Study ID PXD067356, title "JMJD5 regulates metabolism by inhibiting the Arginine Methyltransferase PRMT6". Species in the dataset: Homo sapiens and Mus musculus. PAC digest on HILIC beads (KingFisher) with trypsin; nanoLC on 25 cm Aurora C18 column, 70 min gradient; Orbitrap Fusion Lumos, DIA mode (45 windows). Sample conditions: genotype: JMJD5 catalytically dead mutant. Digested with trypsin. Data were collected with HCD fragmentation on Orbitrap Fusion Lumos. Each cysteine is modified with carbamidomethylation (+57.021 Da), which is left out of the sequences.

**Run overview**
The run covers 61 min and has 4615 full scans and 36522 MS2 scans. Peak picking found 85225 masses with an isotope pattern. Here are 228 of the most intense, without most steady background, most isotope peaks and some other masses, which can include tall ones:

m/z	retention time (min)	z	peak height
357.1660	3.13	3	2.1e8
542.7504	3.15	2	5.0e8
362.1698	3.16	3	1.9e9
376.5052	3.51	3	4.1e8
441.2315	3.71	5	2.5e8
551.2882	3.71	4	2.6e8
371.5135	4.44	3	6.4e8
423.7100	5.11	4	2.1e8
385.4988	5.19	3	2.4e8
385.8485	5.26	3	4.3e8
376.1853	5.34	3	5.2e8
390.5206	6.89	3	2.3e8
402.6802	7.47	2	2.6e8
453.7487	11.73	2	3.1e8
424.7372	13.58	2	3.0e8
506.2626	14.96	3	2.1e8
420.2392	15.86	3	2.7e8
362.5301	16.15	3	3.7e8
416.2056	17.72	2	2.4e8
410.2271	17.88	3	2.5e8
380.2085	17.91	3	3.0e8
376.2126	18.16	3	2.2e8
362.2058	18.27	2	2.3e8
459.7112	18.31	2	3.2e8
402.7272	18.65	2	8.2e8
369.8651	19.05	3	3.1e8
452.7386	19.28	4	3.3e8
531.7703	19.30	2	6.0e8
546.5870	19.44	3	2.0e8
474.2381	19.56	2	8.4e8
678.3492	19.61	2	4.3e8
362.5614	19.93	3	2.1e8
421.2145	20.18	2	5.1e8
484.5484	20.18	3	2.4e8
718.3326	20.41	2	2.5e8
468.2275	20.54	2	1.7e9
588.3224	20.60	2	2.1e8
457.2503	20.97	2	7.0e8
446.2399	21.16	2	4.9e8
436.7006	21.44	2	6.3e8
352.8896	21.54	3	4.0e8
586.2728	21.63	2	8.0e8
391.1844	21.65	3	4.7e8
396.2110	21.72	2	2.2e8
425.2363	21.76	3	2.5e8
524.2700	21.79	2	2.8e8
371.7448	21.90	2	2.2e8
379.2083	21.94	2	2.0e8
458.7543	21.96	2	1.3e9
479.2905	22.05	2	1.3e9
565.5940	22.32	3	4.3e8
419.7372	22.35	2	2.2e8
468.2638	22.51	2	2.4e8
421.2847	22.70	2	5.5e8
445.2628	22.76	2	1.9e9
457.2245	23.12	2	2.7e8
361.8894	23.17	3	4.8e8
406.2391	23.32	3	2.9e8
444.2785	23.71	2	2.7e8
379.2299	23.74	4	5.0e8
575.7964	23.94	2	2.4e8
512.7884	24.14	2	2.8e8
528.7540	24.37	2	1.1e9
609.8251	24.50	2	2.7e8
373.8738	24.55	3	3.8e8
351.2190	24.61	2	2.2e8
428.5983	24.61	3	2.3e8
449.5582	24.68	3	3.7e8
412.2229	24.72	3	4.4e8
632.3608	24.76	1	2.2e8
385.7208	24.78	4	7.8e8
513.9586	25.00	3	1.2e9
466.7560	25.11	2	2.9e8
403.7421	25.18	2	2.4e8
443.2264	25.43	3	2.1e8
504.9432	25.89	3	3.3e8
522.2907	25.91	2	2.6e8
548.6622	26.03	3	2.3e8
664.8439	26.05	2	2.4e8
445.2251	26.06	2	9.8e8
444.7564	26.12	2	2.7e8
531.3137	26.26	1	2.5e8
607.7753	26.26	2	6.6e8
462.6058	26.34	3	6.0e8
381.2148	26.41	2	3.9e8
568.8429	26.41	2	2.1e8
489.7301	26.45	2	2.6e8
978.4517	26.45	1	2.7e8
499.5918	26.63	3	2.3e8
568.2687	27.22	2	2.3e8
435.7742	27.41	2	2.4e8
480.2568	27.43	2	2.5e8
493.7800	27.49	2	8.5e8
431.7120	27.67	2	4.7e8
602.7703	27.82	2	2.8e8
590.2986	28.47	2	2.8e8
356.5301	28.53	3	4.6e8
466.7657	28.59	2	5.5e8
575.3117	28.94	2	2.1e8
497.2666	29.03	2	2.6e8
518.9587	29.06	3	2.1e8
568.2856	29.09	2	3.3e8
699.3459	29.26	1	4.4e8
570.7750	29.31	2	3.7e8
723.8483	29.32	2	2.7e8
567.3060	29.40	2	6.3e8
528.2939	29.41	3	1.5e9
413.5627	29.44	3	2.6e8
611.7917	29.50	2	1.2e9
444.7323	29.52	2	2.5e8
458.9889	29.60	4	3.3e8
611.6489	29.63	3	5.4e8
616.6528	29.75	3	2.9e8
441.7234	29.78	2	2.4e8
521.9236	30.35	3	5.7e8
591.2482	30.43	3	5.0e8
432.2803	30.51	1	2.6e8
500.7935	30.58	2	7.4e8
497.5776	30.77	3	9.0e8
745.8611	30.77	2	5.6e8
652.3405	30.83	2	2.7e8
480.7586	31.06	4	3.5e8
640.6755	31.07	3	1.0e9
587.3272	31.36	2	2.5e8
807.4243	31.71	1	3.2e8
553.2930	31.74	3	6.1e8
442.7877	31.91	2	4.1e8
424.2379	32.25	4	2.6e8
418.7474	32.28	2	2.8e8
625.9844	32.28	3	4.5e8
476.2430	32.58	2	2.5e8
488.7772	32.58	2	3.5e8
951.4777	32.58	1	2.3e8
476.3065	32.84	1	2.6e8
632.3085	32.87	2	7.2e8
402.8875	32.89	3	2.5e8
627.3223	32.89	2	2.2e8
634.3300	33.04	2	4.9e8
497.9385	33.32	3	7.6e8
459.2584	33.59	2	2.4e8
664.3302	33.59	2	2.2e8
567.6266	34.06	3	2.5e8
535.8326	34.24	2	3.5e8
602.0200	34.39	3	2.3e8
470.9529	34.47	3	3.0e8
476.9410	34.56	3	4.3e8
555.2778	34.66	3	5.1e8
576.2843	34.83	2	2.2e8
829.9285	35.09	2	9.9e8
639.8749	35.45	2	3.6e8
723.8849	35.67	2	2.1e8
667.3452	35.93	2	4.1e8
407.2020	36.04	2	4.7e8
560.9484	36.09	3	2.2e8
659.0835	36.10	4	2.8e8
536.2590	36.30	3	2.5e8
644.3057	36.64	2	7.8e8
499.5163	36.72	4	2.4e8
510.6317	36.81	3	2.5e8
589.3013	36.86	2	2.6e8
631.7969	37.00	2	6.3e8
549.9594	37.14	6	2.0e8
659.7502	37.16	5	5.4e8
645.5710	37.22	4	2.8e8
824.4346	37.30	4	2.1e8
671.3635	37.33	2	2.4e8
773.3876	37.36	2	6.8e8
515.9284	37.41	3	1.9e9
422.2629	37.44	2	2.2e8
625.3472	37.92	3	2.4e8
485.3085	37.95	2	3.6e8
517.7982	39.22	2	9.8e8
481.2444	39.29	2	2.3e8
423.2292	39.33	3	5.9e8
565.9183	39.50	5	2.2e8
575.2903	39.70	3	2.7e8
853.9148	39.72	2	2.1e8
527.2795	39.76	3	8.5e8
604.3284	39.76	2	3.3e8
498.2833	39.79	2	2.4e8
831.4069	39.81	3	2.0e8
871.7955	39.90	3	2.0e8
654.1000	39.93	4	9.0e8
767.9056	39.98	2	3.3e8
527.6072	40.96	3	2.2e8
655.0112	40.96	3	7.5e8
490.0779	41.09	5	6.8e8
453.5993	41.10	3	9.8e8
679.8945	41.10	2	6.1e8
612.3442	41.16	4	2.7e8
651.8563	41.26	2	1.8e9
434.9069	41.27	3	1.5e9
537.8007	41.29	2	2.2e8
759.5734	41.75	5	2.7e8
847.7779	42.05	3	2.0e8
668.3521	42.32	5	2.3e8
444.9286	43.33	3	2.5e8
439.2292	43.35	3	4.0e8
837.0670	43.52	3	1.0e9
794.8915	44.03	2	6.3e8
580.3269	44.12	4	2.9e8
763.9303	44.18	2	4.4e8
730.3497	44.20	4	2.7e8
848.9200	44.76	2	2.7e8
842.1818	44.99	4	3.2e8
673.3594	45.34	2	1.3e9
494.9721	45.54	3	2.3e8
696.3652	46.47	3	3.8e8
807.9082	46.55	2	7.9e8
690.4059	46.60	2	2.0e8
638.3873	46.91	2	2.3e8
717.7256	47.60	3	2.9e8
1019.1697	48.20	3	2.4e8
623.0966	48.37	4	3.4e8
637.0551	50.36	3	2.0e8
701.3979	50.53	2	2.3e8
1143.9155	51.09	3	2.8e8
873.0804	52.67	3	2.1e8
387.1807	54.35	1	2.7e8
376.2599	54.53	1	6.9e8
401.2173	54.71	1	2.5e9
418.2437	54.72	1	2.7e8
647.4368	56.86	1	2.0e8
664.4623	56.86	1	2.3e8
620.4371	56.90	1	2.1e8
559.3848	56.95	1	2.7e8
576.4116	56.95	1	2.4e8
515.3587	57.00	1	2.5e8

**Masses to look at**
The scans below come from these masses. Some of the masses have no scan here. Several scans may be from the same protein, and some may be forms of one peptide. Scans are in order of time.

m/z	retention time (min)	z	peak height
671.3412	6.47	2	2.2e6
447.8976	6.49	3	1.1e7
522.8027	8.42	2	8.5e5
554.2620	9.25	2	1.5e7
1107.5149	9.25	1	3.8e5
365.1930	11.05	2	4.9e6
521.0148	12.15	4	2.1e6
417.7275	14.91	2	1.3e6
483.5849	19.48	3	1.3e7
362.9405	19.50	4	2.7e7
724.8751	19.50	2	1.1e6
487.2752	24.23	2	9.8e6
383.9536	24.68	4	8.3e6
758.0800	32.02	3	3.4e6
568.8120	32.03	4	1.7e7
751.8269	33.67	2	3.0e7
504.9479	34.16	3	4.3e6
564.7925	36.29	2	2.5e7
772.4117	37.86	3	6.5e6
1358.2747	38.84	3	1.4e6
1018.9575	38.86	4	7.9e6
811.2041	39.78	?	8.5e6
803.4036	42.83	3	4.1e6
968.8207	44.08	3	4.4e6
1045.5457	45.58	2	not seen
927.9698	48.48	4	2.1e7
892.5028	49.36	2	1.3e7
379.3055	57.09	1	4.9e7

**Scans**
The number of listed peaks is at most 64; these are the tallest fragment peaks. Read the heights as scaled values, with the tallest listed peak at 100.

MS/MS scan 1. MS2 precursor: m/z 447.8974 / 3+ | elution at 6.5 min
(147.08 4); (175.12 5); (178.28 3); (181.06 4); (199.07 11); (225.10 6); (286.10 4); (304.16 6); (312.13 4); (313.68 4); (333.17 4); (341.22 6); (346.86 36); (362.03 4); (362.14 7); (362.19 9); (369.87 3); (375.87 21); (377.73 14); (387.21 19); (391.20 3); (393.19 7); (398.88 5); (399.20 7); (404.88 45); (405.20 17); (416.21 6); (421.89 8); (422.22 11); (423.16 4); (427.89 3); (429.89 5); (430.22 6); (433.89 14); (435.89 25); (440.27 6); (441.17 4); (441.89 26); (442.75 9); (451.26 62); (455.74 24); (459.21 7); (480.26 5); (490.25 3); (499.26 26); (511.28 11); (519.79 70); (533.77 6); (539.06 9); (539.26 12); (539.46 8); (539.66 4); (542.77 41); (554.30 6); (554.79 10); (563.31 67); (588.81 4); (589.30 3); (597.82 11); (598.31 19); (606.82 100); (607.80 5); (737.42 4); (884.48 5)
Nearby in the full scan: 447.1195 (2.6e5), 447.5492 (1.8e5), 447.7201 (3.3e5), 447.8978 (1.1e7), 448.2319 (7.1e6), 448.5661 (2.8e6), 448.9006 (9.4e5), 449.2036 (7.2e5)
Ranking: {"[+42.0106]-SSSHFASRHRK": 0.99}
From: Disks large-associated protein 5 (DLGAP5, Q15398)
Labelled peaks: {"199.07": "b2-H2O", "225.10": "internal SH", "286.10": "b3-H2O", "312.13": "internal SSH", "346.86": "y8 3+", "375.87": "y9 3+", "377.73": "y6 2+", "404.88": "y10 3+", "423.16": "b4-H2O", "440.27": "y3", "441.17": "b4", "441.89": "p-H2O 3+", "442.75": "y7-NH3 2+", "451.26": "y7 2+", "511.28": "y8-NH3 2+", "519.79": "y8 2+", "554.30": "y9-H2O 2+", "554.79": "y9-NH3 2+", "563.31": "y9 2+", "597.82": "y10-H2O 2+", "598.31": "y10-NH3 2+", "606.82": "y10 2+", "737.42": "y6-NH3", "884.48": "y7-NH3"}

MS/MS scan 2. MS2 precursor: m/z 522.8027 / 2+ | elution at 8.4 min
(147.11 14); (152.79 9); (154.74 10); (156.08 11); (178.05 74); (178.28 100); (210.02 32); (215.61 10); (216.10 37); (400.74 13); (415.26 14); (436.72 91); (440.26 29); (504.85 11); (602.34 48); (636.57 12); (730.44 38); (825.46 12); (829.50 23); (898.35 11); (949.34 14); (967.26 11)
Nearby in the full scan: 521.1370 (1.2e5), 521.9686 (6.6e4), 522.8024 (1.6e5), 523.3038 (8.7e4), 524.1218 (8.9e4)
Ranking: {"TNVKPRAMK": 0.99}
From: Disks large-associated protein 5 (DLGAP5, Q15398)
Labelled peaks: {"147.11": "y1", "216.10": "b2", "415.26": "y7 2+", "602.34": "y5", "730.44": "y6", "829.50": "y7"}

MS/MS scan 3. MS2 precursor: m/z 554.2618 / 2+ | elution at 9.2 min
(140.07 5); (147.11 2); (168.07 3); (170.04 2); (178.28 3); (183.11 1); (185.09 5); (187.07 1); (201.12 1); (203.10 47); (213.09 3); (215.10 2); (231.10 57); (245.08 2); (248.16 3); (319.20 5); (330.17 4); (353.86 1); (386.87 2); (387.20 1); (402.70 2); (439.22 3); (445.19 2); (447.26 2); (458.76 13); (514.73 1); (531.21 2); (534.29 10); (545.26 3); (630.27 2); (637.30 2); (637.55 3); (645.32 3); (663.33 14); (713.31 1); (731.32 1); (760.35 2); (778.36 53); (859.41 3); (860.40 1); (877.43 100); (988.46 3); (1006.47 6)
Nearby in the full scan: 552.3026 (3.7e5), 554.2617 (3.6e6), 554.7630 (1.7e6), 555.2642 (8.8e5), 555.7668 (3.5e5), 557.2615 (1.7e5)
Ranking: {"TEVDESQATK": 0.99}
From: Disks large-associated protein 5 (DLGAP5, Q15398)
Labelled peaks: {"147.11": "y1", "203.10": "a2", "213.09": "b2-H2O", "215.10": "internal VD", "231.10": "b2", "245.08": "internal DE", "248.16": "y2", "319.20": "y3", "330.17": "b3", "439.22": "y8 2+", "445.19": "b4", "447.26": "y4", "534.29": "y5", "545.26": "p-H2O 2+", "645.32": "y6-H2O", "663.33": "y6", "760.35": "y7-H2O", "778.36": "y7", "859.41": "y8-H2O", "860.40": "y8-NH3", "877.43": "y8", "988.46": "y9-H2O", "1006.47": "y9"}

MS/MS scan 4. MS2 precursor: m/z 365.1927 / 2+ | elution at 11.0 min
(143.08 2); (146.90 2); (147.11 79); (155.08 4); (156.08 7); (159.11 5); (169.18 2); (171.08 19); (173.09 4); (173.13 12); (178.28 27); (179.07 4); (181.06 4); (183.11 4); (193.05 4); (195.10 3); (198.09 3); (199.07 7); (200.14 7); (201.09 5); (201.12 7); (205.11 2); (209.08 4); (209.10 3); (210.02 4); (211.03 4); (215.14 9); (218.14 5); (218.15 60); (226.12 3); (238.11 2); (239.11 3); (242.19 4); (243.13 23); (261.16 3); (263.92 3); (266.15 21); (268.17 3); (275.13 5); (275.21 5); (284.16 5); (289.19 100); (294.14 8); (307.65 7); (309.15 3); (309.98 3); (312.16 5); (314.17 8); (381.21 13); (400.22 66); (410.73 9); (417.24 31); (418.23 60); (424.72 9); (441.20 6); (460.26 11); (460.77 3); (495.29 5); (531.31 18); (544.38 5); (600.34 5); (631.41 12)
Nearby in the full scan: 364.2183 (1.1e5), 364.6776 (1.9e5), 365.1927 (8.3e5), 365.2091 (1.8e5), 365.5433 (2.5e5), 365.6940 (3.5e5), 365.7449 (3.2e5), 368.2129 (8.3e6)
Ranking: unidentified

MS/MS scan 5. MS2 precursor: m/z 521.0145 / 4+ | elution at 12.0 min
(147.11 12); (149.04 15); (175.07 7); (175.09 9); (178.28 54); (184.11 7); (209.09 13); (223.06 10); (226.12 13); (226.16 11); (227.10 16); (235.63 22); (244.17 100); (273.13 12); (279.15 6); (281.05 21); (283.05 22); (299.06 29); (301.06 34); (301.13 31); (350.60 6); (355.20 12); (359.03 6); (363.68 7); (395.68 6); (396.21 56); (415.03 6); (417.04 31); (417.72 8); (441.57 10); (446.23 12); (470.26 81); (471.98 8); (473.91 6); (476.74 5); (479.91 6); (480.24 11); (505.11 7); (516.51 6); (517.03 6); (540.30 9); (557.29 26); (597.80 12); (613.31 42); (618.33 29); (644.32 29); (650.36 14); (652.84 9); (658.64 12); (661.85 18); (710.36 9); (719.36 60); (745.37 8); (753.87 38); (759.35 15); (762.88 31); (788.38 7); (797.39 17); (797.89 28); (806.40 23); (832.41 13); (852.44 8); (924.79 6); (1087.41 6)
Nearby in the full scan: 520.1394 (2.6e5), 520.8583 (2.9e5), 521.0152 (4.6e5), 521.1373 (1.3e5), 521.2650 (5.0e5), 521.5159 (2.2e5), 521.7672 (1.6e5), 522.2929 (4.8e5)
Ranking: {"DKPRAAPRAQSGSDSSPEPK": 0.90}
From: Serine/arginine repetitive matrix protein 2 (SRRM2, Q9UQ35)
Labelled peaks: {"147.11": "y1", "175.07": "internal SS", "226.12": "b2-H2O", "226.16": "y2-H2O", "227.10": "b2-NH3", "235.63": "y4 2+", "244.17": "y2", "279.15": "y5 2+", "355.20": "y3-H2O", "441.57": "b13 3+", "470.26": "y4", "479.91": "b14 3+", "516.51": "p-H2O 4+", "557.29": "y5", "618.33": "b12 2+", "644.32": "y6", "652.84": "b13-H2O 2+", "661.85": "b13 2+", "710.36": "b14-H2O 2+", "719.36": "b14 2+", "753.87": "b15-H2O 2+", "759.35": "y7", "762.88": "b15 2+", "797.39": "b16-H2O 2+", "797.89": "b16-NH3 2+", "806.40": "b16 2+"}

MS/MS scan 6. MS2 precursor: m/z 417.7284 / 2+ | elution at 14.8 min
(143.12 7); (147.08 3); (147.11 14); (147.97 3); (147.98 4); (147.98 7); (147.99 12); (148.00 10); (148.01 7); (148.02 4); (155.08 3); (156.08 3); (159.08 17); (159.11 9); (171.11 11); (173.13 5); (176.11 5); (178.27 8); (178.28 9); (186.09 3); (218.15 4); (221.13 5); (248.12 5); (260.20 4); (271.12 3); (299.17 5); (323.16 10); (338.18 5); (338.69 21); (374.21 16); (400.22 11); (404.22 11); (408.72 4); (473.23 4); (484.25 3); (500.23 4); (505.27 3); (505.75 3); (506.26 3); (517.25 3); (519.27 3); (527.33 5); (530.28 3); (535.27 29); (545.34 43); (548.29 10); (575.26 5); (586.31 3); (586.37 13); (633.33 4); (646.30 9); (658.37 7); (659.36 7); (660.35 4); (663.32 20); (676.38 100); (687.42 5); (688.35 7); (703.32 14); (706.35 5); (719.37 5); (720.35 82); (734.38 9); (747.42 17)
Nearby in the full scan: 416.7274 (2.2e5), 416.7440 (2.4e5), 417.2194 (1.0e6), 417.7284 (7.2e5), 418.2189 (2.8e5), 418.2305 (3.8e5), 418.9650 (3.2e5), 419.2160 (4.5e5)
Ranking: {"SAMERLK": 0.98}
From: Cyclin-dependent kinase 2-associated protein 1 (CDK2AP1, O14519) (or a close relative)
Labelled peaks: {"147.11": "y1", "159.08": "b2", "260.20": "y2", "338.69": "y5 2+", "374.21": "y6 2+", "408.72": "p-H2O 2+", "527.33": "y4-H2O", "530.28": "internal MERL", "545.34": "y4", "575.26": "b5", "658.37": "y5-H2O", "659.36": "y5-NH3", "660.35": "a6", "676.38": "y5", "688.35": "b6", "747.42": "y6"}

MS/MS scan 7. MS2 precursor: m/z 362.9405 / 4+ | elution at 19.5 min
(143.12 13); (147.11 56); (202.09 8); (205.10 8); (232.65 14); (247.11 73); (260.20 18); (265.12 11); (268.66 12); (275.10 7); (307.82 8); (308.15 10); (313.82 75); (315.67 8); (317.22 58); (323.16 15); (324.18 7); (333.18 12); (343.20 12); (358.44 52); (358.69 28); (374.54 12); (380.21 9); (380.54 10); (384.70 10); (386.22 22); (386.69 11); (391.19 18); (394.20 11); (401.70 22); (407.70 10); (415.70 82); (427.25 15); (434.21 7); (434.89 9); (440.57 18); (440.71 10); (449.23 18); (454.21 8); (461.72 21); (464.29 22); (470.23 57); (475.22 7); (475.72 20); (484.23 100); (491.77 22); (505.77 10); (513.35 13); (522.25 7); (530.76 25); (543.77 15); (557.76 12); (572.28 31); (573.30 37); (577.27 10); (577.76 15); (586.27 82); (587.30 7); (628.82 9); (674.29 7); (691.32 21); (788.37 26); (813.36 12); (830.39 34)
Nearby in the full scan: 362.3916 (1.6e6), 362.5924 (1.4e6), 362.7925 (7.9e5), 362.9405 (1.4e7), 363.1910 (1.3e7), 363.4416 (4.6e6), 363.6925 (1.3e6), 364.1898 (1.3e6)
Ranking: {"EYERNRHFGLK": 0.99}
From: Disks large-associated protein 5 (DLGAP5, Q15398)
Labelled peaks: {"147.11": "y1", "205.10": "internal FG", "232.65": "y4 2+", "260.20": "y2", "265.12": "a2", "275.10": "b2-H2O", "317.22": "y3", "343.20": "y8 3+", "358.44": "p-H2O 4+", "358.69": "p-H2O 4+ isotope", "386.22": "y9 3+", "415.70": "b6-H2O 2+", "434.89": "b10 3+", "440.57": "y10 3+", "464.29": "y4", "484.23": "b7-H2O 2+", "557.76": "b8-H2O 2+", "586.27": "b9-H2O 2+", "674.29": "b5-H2O", "830.39": "b6-H2O"}

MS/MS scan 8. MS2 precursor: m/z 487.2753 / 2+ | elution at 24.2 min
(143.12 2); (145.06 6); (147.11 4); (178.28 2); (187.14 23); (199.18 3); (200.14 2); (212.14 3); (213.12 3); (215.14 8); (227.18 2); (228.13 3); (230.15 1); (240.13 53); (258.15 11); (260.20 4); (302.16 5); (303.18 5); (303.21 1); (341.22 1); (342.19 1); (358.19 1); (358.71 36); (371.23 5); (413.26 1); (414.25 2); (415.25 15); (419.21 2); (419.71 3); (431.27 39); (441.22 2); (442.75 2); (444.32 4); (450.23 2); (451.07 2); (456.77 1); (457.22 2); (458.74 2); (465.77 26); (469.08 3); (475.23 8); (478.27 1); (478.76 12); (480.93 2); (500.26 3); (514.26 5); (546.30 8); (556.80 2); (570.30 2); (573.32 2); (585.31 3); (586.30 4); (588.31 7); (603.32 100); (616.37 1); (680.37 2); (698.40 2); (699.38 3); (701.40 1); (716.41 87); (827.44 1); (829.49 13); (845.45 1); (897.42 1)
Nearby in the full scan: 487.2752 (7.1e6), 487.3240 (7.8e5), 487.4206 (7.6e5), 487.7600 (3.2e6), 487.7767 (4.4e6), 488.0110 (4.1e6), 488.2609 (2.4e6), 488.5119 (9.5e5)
Ranking: {"[+43.0058]-TILGDQRK": 0.90}
From: Disks large-associated protein 5 (DLGAP5, Q15398)
Labelled peaks: {"145.06": "b1", "147.11": "y1", "199.18": "internal IL-CO", "227.18": "internal IL", "230.15": "a2", "240.13": "b2-H2O", "258.15": "b2", "302.16": "y5 2+", "303.21": "y2", "358.71": "y6 2+", "371.23": "b3", "413.26": "y3-H2O", "414.25": "y3-NH3", "415.25": "y7 2+", "431.27": "y3", "457.22": "internal GDQR", "478.27": "p-H2O 2+", "478.76": "p-NH3 2+", "546.30": "y4", "585.31": "y5-H2O", "586.30": "y5-NH3", "603.32": "y5", "698.40": "y6-H2O", "699.38": "y6-NH3", "716.41": "y6", "827.44": "b7", "829.49": "y7"}

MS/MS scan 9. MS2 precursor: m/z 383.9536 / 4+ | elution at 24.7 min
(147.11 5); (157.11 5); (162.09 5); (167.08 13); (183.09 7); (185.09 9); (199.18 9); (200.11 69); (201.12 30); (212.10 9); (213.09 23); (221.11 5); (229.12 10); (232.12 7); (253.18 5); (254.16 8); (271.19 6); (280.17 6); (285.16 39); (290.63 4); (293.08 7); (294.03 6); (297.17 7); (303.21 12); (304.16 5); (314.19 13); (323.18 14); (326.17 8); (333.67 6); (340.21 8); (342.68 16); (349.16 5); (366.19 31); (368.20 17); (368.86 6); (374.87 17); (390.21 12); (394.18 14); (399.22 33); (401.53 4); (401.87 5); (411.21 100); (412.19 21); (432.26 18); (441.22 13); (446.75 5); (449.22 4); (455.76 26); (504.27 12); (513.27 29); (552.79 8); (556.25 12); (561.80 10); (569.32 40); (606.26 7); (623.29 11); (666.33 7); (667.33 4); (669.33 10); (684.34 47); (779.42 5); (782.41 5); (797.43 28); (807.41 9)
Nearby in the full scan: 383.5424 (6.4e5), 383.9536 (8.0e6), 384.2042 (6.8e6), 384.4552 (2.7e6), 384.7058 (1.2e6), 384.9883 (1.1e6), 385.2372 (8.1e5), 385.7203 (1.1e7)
Ranking: {"[+43.0058]-RPNPDILDHERK": 0.75, "another sequence or form": 0.25}
From: Serine/arginine repetitive matrix protein 2 (SRRM2, Q9UQ35), if the peptide is right
Labelled peaks: {"147.11": "y1", "185.09": "internal PD-CO", "200.11": "b1", "201.12": "internal DI-CO", "212.10": "internal PN", "213.09": "internal PD", "229.12": "internal DI", "285.16": "y4 2+", "297.17": "b2", "303.21": "y2", "326.17": "internal PDI", "333.67": "y5-H2O 2+", "342.68": "y5 2+", "374.87": "y9 3+", "390.21": "y6-H2O 2+", "394.18": "b3-NH3", "399.22": "y6 2+", "411.21": "b3", "432.26": "y3", "446.75": "y7-H2O 2+", "455.76": "y7 2+", "504.27": "y8-H2O 2+", "513.27": "y8 2+", "552.79": "y9-H2O 2+", "561.80": "y9 2+", "569.32": "y4", "606.26": "b5-NH3", "623.29": "b5", "666.33": "y5-H2O", "684.34": "y5", "779.42": "y6-H2O", "797.43": "y6"}

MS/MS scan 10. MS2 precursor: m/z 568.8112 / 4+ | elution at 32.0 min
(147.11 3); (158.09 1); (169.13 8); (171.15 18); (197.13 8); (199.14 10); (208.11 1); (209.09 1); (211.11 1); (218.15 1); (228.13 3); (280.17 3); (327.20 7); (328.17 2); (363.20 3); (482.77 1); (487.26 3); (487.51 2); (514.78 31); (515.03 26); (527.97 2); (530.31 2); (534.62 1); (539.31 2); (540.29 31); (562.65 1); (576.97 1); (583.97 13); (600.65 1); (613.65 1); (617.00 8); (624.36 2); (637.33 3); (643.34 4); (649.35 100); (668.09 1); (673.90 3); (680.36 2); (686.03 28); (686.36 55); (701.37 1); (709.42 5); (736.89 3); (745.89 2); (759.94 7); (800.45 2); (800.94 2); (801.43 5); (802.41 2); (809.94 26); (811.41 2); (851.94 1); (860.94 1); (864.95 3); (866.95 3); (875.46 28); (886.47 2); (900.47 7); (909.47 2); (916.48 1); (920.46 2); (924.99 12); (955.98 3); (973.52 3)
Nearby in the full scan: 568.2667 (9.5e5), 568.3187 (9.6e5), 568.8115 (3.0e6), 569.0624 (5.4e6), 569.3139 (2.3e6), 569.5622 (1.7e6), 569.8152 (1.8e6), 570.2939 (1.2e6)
Ranking: {"VVQPVMPTSLRMTRSATQAAK": 0.90}
From: Disks large-associated protein 5 (DLGAP5, Q15398)
Labelled peaks: {"147.11": "y1", "169.13": "internal PV-CO", "171.15": "a2", "197.13": "internal PV", "199.14": "b2", "218.15": "y2", "228.13": "internal VQ", "327.20": "b3", "328.17": "internal PVM", "487.26": "y18 4+", "487.51": "y18 4+ isotope", "540.29": "y15 3+", "583.97": "y16 3+", "617.00": "y17 3+", "649.35": "y18 3+", "686.36": "internal PTSLRM", "801.43": "y15-NH3 2+", "809.94": "y15 2+", "866.95": "y16-NH3 2+", "875.46": "y16 2+", "916.48": "y9-NH3", "924.99": "y17 2+", "973.52": "y18 2+"}

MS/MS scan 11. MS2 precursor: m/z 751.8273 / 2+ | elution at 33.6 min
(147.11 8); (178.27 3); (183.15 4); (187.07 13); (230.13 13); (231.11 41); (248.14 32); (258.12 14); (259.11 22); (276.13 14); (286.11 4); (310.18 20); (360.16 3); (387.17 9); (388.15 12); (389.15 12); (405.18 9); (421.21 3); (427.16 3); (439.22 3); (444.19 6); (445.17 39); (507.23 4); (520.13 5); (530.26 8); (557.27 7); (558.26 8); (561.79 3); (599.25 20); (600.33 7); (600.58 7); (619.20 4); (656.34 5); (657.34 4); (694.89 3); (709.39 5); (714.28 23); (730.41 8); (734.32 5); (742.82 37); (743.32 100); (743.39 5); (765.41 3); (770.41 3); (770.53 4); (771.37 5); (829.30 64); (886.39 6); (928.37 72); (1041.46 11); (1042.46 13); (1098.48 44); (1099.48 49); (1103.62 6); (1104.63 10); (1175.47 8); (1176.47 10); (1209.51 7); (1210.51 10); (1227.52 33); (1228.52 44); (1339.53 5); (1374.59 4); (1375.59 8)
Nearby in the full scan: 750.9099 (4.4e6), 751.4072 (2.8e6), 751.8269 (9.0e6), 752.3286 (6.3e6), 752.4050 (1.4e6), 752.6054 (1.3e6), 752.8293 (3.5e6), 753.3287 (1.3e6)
Ranking: {"QFEGLVDDCEYK": 0.99}
From: Disks large-associated protein 5 (DLGAP5, Q15398)
Labelled peaks: {"147.11": "y1", "187.07": "internal EG", "248.14": "a2", "258.12": "b2-H2O", "259.11": "b2-NH3", "276.13": "b2", "310.18": "y2", "387.17": "b3-H2O", "388.15": "b3-NH3", "405.18": "b3", "421.21": "y3-H2O", "439.22": "y3", "444.19": "b4-H2O", "445.17": "b4-NH3", "520.13": "internal DDCE", "557.27": "b5-H2O", "558.26": "b5-NH3", "599.25": "y4", "656.34": "b6-H2O", "714.28": "y5", "742.82": "p-H2O 2+", "771.37": "b7-H2O", "829.30": "y6", "886.39": "b8-H2O", "928.37": "y7", "1041.46": "y8", "1042.46": "y8 isotope", "1098.48": "y9", "1099.48": "y9 isotope", "1175.47": "b10-H2O", "1176.47": "b10-H2O isotope", "1209.51": "y10-H2O", "1210.51": "y10-H2O isotope", "1227.52": "y10", "1228.52": "y10 isotope", "1374.59": "y11"}

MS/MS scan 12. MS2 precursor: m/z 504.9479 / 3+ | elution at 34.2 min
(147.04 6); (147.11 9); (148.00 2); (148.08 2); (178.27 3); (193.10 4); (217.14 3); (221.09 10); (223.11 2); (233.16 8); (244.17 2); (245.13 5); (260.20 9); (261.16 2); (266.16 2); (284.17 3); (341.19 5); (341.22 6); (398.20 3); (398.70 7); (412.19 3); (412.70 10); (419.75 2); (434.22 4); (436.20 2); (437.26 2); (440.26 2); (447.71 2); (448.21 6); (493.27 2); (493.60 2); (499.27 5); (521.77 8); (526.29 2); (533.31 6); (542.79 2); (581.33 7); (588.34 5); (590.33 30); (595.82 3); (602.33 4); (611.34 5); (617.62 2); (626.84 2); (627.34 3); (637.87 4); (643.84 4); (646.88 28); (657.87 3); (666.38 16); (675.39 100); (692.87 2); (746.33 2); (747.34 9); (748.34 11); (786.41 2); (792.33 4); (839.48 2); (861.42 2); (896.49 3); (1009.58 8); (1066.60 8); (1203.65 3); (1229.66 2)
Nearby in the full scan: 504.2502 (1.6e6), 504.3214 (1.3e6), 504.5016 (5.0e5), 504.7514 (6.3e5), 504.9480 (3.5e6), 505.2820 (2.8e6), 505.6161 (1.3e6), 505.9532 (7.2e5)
Ranking: {"YGINNIRELVGHK": 0.99}
From: Phenylalanine--tRNA ligase alpha subunit (FARSA, Q9Y285)
Labelled peaks: {"147.11": "y1", "193.10": "a2", "221.09": "b2", "266.16": "y2-H2O", "284.17": "y2", "341.19": "y3", "419.75": "y7 2+", "440.26": "y4", "448.21": "b4", "499.27": "p-NH3 3+", "533.31": "y9 2+", "581.33": "y10-H2O 2+", "590.33": "y10 2+", "637.87": "y11-H2O 2+", "646.88": "y11 2+", "666.38": "y12-H2O 2+", "675.39": "y12 2+", "1229.66": "b11"}

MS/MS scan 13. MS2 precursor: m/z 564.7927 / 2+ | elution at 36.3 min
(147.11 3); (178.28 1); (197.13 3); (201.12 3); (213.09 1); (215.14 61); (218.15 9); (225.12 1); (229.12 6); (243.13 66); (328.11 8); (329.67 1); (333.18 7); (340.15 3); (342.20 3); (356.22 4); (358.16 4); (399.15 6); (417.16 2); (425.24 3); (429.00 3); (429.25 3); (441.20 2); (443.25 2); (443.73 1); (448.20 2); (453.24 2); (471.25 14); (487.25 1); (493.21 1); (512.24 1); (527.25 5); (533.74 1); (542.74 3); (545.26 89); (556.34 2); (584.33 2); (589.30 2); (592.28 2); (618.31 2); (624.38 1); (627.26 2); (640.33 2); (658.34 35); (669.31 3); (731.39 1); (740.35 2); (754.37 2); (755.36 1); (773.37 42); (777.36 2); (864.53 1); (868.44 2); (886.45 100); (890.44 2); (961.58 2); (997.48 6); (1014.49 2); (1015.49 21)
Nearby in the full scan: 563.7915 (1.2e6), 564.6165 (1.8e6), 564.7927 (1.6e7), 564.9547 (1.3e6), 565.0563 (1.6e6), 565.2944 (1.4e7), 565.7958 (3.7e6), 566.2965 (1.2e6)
Ranking: {"LELDIPDDAK": 0.99}
From: Disks large-associated protein 5 (DLGAP5, Q15398)
Labelled peaks: {"147.11": "y1", "201.12": "y2-NH3", "213.09": "internal PD", "215.14": "a2", "218.15": "y2", "225.12": "b2-H2O", "229.12": "internal LD", "243.13": "b2", "328.11": "internal PDD", "329.67": "y6 2+", "333.18": "y3", "340.15": "internal ELD-H2O", "342.20": "internal LDI", "356.22": "b3", "358.16": "internal ELD", "399.15": "internal PDDA", "441.20": "internal DIPD", "443.25": "a4", "443.73": "y8 2+", "448.20": "y4", "453.24": "b4-H2O", "471.25": "b4", "527.25": "y5-H2O", "545.26": "y5", "556.34": "a5", "584.33": "b5", "640.33": "y6-H2O", "658.34": "y6", "755.36": "y7-H2O", "773.37": "y7", "868.44": "y8-H2O", "886.45": "y8", "997.48": "y9-H2O", "1015.49": "y9"}

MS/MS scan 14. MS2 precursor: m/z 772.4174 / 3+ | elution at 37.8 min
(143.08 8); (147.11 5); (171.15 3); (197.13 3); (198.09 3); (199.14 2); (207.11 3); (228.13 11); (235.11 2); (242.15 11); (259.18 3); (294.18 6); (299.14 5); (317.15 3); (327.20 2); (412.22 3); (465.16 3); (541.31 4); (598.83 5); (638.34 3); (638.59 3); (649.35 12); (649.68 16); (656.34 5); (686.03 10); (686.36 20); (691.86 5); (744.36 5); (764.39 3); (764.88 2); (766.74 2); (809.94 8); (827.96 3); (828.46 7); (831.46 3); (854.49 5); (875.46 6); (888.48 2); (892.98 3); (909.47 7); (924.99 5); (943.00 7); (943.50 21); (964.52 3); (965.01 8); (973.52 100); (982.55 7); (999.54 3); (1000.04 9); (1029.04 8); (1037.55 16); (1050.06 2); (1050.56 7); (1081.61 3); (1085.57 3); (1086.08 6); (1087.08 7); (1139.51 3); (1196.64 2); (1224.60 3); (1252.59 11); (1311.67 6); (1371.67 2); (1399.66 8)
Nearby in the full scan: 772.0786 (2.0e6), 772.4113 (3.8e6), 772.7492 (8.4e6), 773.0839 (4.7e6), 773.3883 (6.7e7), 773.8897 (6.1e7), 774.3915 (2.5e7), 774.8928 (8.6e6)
Ranking: {"[+43.0058]-VVQPVMPTSLRMTRSATQAAK": 0.40, "another sequence or form": 0.60}
From: Disks large-associated protein 5 (DLGAP5, Q15398), if the peptide is right
Labelled peaks: {"143.08": "b1", "147.11": "y1", "197.13": "internal PV", "228.13": "internal VQ", "242.15": "b2", "649.35": "y18 3+", "649.68": "y18 3+ isotope", "686.36": "internal PTSLRM", "766.74": "p-NH3 3+", "809.94": "y15 2+", "875.46": "y16 2+", "924.99": "y17 2+", "964.52": "y18-H2O 2+", "965.01": "y18-NH3 2+", "973.52": "y18 2+", "1029.04": "y19-NH3 2+", "1037.55": "y19 2+", "1087.08": "y20 2+"}

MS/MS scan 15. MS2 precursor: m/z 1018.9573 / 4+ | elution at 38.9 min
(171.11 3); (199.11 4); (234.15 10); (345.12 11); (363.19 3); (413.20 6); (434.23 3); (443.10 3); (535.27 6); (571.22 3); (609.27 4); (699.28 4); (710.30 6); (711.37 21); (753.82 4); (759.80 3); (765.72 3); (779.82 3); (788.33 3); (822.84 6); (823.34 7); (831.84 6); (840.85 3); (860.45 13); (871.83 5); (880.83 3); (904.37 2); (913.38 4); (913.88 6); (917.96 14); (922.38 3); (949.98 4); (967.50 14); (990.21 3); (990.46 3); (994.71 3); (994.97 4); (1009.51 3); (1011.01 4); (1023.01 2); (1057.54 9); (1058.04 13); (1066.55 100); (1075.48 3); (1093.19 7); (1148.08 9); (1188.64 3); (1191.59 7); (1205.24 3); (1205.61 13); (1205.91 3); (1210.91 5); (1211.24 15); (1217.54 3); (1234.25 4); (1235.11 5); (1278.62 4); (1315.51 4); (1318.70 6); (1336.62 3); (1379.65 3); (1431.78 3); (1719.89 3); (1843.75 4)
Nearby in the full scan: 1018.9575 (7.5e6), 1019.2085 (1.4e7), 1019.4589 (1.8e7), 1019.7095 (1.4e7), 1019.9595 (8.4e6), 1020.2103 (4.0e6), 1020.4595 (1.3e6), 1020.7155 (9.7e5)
Ranking: {"SGMS[+79.9663]PEQSRFQSDSSSYPTVDSNSLLGQSRLETAESK": 0.85, "S[+79.9663]GMSPEQSRFQSDSSSYPTVDSNSLLGQSRLETAESK": 0.10}
From: Serine/arginine repetitive matrix protein 2 (SRRM2, Q9UQ35)
Labelled peaks for the leading candidate: {"171.11": "internal LG", "199.11": "internal PT", "234.15": "y2", "345.12": "b4-H3PO4", "363.19": "y3", "413.20": "internal PTVD", "434.23": "y4", "443.10": "b4", "535.27": "y5", "571.22": "b6-H3PO4", "609.27": "b11-H3PO4 2+", "699.28": "b7-H3PO4", "710.30": "b13-H3PO4 2+", "711.37": "y20 3+", "753.82": "b14-H3PO4 2+", "765.72": "y21 3+", "840.85": "b16-H3PO4 2+", "860.45": "y16 2+", "880.83": "b16-H2O 2+", "917.96": "y17 2+", "922.38": "b17-H3PO4 2+", "967.50": "y18 2+", "1009.51": "y19-NH3 2+", "1057.54": "y20-H2O 2+", "1058.04": "y20-NH3 2+", "1066.55": "y20 2+", "1148.08": "y21 2+", "1191.59": "y22 2+", "1205.61": "y11", "1210.91": "y33 3+", "1211.24": "y33 3+ isotope", "1217.54": "b11-H3PO4", "1235.11": "y23 2+", "1278.62": "y24 2+", "1315.51": "b11", "1318.70": "y12", "1379.65": "y26 2+", "1431.78": "y13", "1719.89": "y16", "1843.75": "b17-H3PO4"}

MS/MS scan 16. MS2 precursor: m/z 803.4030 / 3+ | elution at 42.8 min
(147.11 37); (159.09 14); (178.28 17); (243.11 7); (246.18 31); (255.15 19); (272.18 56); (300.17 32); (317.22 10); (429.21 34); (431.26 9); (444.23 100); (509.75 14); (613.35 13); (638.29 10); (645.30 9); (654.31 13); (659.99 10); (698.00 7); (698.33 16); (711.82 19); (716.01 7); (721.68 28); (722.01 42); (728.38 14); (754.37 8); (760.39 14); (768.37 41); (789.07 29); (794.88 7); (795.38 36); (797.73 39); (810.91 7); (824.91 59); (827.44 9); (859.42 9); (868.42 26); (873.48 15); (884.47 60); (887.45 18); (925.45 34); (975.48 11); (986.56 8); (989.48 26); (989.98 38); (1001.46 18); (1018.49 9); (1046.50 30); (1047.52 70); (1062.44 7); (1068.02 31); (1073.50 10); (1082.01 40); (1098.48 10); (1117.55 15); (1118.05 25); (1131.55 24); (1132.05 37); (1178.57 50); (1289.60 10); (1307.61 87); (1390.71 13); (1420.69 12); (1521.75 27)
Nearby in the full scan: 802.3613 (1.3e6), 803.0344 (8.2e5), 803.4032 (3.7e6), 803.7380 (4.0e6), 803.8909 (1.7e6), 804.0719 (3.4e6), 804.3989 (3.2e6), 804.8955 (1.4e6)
Ranking: {"[+43.0058]-VGRYRPDMPCFLLSNQNAVK": 0.50, "another sequence or form": 0.50}
From: Disks large-associated protein 5 (DLGAP5, Q15398), if the peptide is right
Labelled peaks: {"147.11": "y1", "243.11": "internal NQ", "246.18": "y2", "317.22": "y3", "431.26": "y4", "444.23": "b7 2+", "509.75": "b8 2+", "638.29": "b10 2+", "711.82": "b11 2+", "760.39": "y7", "768.37": "b12 2+", "797.73": "p-NH3 3+", "824.91": "b13 2+", "859.42": "b14-H2O 2+", "868.42": "b14 2+", "873.48": "y8", "887.45": "b7", "925.45": "b15 2+", "986.56": "y9", "989.48": "b16 2+", "989.98": "b16 2+ isotope", "1001.46": "b8-NH3", "1018.49": "b8", "1046.50": "b17 2+", "1073.50": "b18-NH3 2+", "1082.01": "b18 2+", "1131.55": "b19 2+", "1132.05": "b19 2+ isotope", "1390.71": "y12", "1521.75": "y13"}

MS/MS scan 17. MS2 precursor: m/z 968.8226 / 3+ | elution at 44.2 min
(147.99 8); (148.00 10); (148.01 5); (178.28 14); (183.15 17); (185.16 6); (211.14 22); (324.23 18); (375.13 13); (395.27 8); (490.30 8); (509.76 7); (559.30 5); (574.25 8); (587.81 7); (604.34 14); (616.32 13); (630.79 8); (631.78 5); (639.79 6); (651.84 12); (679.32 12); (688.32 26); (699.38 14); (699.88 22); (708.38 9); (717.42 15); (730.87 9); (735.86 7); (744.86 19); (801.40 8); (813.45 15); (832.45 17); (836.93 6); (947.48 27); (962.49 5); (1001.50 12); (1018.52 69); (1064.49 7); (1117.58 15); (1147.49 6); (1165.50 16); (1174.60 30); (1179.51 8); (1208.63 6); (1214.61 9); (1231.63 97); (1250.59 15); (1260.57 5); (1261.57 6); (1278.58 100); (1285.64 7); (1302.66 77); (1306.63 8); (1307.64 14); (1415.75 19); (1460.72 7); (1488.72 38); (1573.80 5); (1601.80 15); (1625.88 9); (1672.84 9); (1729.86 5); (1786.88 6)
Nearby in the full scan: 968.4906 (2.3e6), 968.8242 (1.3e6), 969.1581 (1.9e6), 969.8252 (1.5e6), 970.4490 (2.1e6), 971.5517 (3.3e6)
Ranking: {"VDCLSSERMSLPLLAGGVADDINTNKK at M+1": 0.99}
From: Disks large-associated protein 5 (DLGAP5, Q15398)
Labelled peaks: {"183.15": "internal LP-CO", "211.14": "internal LP", "324.23": "internal LPL", "375.13": "b3", "395.27": "internal PLLA", "490.30": "y4", "509.76": "y9 2+", "559.30": "y10 2+", "574.25": "b10-H2O 2+", "587.81": "y11 2+", "604.34": "y5", "616.32": "y12 2+", "630.79": "b11-H2O 2+", "639.79": "b11 2+", "651.84": "y13 2+", "679.32": "b12-H2O 2+", "688.32": "b12 2+", "708.38": "y14 2+", "717.42": "y6", "735.86": "b13-H2O 2+", "744.86": "b13 2+", "801.40": "b14 2+", "813.45": "y16 2+", "832.45": "y7", "836.93": "b15 2+", "947.48": "y8", "962.49": "p-H2O 3+", "1018.52": "y9", "1117.58": "y10", "1147.49": "b10-H2O", "1165.50": "b10", "1174.60": "y11", "1208.63": "y23 2+", "1214.61": "y12-NH3", "1231.63": "y12", "1250.59": "a11", "1260.57": "b11-H2O", "1261.57": "b11-H2O isotope", "1278.58": "b11", "1285.64": "y13-NH3", "1302.66": "y13", "1415.75": "y14", "1460.72": "a13", "1488.72": "b13", "1573.80": "a14", "1601.80": "b14", "1625.88": "y16", "1672.84": "b15", "1729.86": "b16", "1786.88": "b17"}

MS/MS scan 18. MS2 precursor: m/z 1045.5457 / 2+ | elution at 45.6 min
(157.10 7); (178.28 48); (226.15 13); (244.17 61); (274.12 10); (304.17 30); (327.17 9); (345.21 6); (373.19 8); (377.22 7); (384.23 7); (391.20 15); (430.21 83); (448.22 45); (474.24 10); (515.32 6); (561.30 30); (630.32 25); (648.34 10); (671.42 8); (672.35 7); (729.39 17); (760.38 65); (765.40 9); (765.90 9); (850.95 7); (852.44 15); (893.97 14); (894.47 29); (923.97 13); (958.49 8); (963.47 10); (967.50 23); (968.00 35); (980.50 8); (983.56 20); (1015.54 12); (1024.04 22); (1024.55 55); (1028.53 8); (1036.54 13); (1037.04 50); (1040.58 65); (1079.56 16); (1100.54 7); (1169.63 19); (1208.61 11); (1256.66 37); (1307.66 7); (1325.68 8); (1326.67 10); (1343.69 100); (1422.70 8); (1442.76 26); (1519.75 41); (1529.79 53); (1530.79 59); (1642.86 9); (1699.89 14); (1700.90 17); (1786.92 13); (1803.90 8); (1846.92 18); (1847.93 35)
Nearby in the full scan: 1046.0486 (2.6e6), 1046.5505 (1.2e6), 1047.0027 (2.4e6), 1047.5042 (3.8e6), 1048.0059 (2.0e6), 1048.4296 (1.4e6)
Ranking: {"[+43.0058]-LFSGLSVSSEGPSQRLGTPK": 0.90}
From: Disks large-associated protein 5 (DLGAP5, Q15398)
Labelled peaks: {"157.10": "b1", "226.15": "y2-H2O", "244.17": "y2", "304.17": "b2", "345.21": "y3", "373.19": "b3-H2O", "384.23": "y4-H2O", "391.20": "b3", "430.21": "b4-H2O", "448.22": "b4", "515.32": "y5", "561.30": "b5", "630.32": "b6-H2O", "648.34": "b6", "671.42": "y6", "672.35": "y13 2+", "729.39": "b7-H2O", "765.40": "y15 2+", "765.90": "y15 2+ isotope", "893.97": "y18 2+", "894.47": "y18 2+ isotope", "923.97": "b18 2+", "958.49": "y19-H2O 2+", "967.50": "y19 2+", "968.00": "y19 2+ isotope", "983.56": "y9", "1036.54": "p-H2O 2+", "1037.04": "p-NH3 2+", "1040.58": "y10", "1169.63": "y11", "1256.66": "y12", "1325.68": "y13-H2O", "1326.67": "y13-NH3", "1343.69": "y13", "1442.76": "y14", "1529.79": "y15", "1530.79": "y15 isotope", "1642.86": "y16", "1699.89": "y17", "1700.90": "y17 isotope", "1786.92": "y18", "1846.92": "b18", "1847.93": "b18 isotope"}

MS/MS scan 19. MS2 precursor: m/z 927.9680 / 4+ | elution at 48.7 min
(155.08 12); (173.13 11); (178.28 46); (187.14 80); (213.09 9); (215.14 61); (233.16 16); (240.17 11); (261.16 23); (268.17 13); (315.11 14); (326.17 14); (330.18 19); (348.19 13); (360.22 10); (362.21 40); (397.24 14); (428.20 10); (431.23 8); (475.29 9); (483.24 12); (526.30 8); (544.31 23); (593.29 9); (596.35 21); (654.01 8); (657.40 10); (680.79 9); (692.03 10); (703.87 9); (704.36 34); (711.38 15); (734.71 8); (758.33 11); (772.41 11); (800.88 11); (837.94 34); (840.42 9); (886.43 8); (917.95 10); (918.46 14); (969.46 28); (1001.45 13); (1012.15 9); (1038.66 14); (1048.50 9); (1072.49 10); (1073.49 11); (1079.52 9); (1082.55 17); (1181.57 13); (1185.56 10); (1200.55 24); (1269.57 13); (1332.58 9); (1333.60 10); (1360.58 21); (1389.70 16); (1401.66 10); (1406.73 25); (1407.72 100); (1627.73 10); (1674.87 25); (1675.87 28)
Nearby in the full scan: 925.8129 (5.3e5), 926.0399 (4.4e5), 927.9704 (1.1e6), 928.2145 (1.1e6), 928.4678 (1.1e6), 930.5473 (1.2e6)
Ranking: {"TLFLSIPESRSSIEDAQCPGLPDLIEEN[+0.9840]HVVNK": 0.90}
From: Disks large-associated protein 5 (DLGAP5, Q15398)
Labelled peaks: {"155.08": "internal PG", "187.14": "a2", "213.09": "internal PD", "215.14": "b2", "261.16": "y2", "268.17": "internal PGL", "315.11": "internal CPG", "326.17": "internal LPD", "330.18": "internal FLS-H2O", "348.19": "internal FLS", "360.22": "y3", "362.21": "b3", "428.20": "internal CPGL", "475.29": "b4", "544.31": "b5-H2O", "596.35": "y5", "657.40": "b6-H2O", "704.36": "y12 2+", "711.38": "y6", "772.41": "b14-NH3 2+", "837.94": "y15 2+", "840.42": "y7", "917.95": "y16 2+", "918.46": "y16 2+ isotope", "969.46": "y8", "1012.15": "y27 3+", "1082.55": "y9", "1389.70": "y12-H2O", "1407.72": "y12", "1674.87": "y15", "1675.87": "y15 isotope"}

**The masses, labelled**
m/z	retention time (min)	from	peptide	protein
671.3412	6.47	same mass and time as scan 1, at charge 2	[+42.0106]-SSSHFASRHRK	DLGAP5
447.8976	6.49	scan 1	[+42.0106]-SSSHFASRHRK	DLGAP5
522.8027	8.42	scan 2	TNVKPRAMK	DLGAP5
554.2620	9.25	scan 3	TEVDESQATK	DLGAP5
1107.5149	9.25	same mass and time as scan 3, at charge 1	TEVDESQATK	DLGAP5
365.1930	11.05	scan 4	unknown	-
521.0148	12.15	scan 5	DKPRAAPRAQSGSDSSPEPK	SRRM2
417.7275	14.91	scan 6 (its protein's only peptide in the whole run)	SAMERLK	CDK2AP1 (or a close relative) (rests on one peptide)
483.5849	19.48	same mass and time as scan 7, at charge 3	EYERNRHFGLK	DLGAP5
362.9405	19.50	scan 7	EYERNRHFGLK	DLGAP5
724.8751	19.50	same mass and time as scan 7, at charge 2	EYERNRHFGLK	DLGAP5
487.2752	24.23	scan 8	[+43.0058]-TILGDQRK	DLGAP5
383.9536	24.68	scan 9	[+43.0058]-RPNPDILDHERK (uncertain)	SRRM2, if the peptide is right
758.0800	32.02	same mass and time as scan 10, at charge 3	VVQPVMPTSLRMTRSATQAAK	DLGAP5
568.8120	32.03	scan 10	VVQPVMPTSLRMTRSATQAAK	DLGAP5
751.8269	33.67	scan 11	QFEGLVDDCEYK	DLGAP5
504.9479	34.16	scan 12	YGINNIRELVGHK	FARSA
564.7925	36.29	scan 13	LELDIPDDAK	DLGAP5
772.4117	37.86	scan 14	[+43.0058]-VVQPVMPTSLRMTRSATQAAK (only a guess)	DLGAP5, if the peptide is right
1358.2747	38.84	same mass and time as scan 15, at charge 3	SGMS[+79.9663]PEQSRFQSDSSSYPTVDSNSLLGQSRLETAESK (site uncertain)	SRRM2
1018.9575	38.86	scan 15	SGMS[+79.9663]PEQSRFQSDSSSYPTVDSNSLLGQSRLETAESK (site uncertain)	SRRM2
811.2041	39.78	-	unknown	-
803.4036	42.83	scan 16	[+43.0058]-VGRYRPDMPCFLLSNQNAVK (uncertain)	DLGAP5, if the peptide is right
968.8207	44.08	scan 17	VDCLSSERMSLPLLAGGVADDINTNKK at M+1	DLGAP5
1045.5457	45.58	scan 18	[+43.0058]-LFSGLSVSSEGPSQRLGTPK	DLGAP5
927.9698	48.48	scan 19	TLFLSIPESRSSIEDAQCPGLPDLIEEN[+0.9840]HVVNK	DLGAP5
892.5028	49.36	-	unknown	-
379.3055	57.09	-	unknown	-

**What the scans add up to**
- Scans 1, 2, 3, 7, 8, 10, 11, 13, 17, 18 and 19: 11 peptides of Disks large-associated protein 5 (DLGAP5, Q15398). These scans cover residues 2-12, 38-48, 75-91, 194-214, 348-357, 455-464, 484-495, 622-641, 679-711 and 716-742 of its 846 residues. Scans 14 and 16 may belong here too.
- Scans 5 and 15: 2 peptides of Serine/arginine repetitive matrix protein 2 (SRRM2, Q9UQ35). These scans cover residues 1129-1165 and 1606-1625 of its 2752 residues. Scan 9 may belong here too.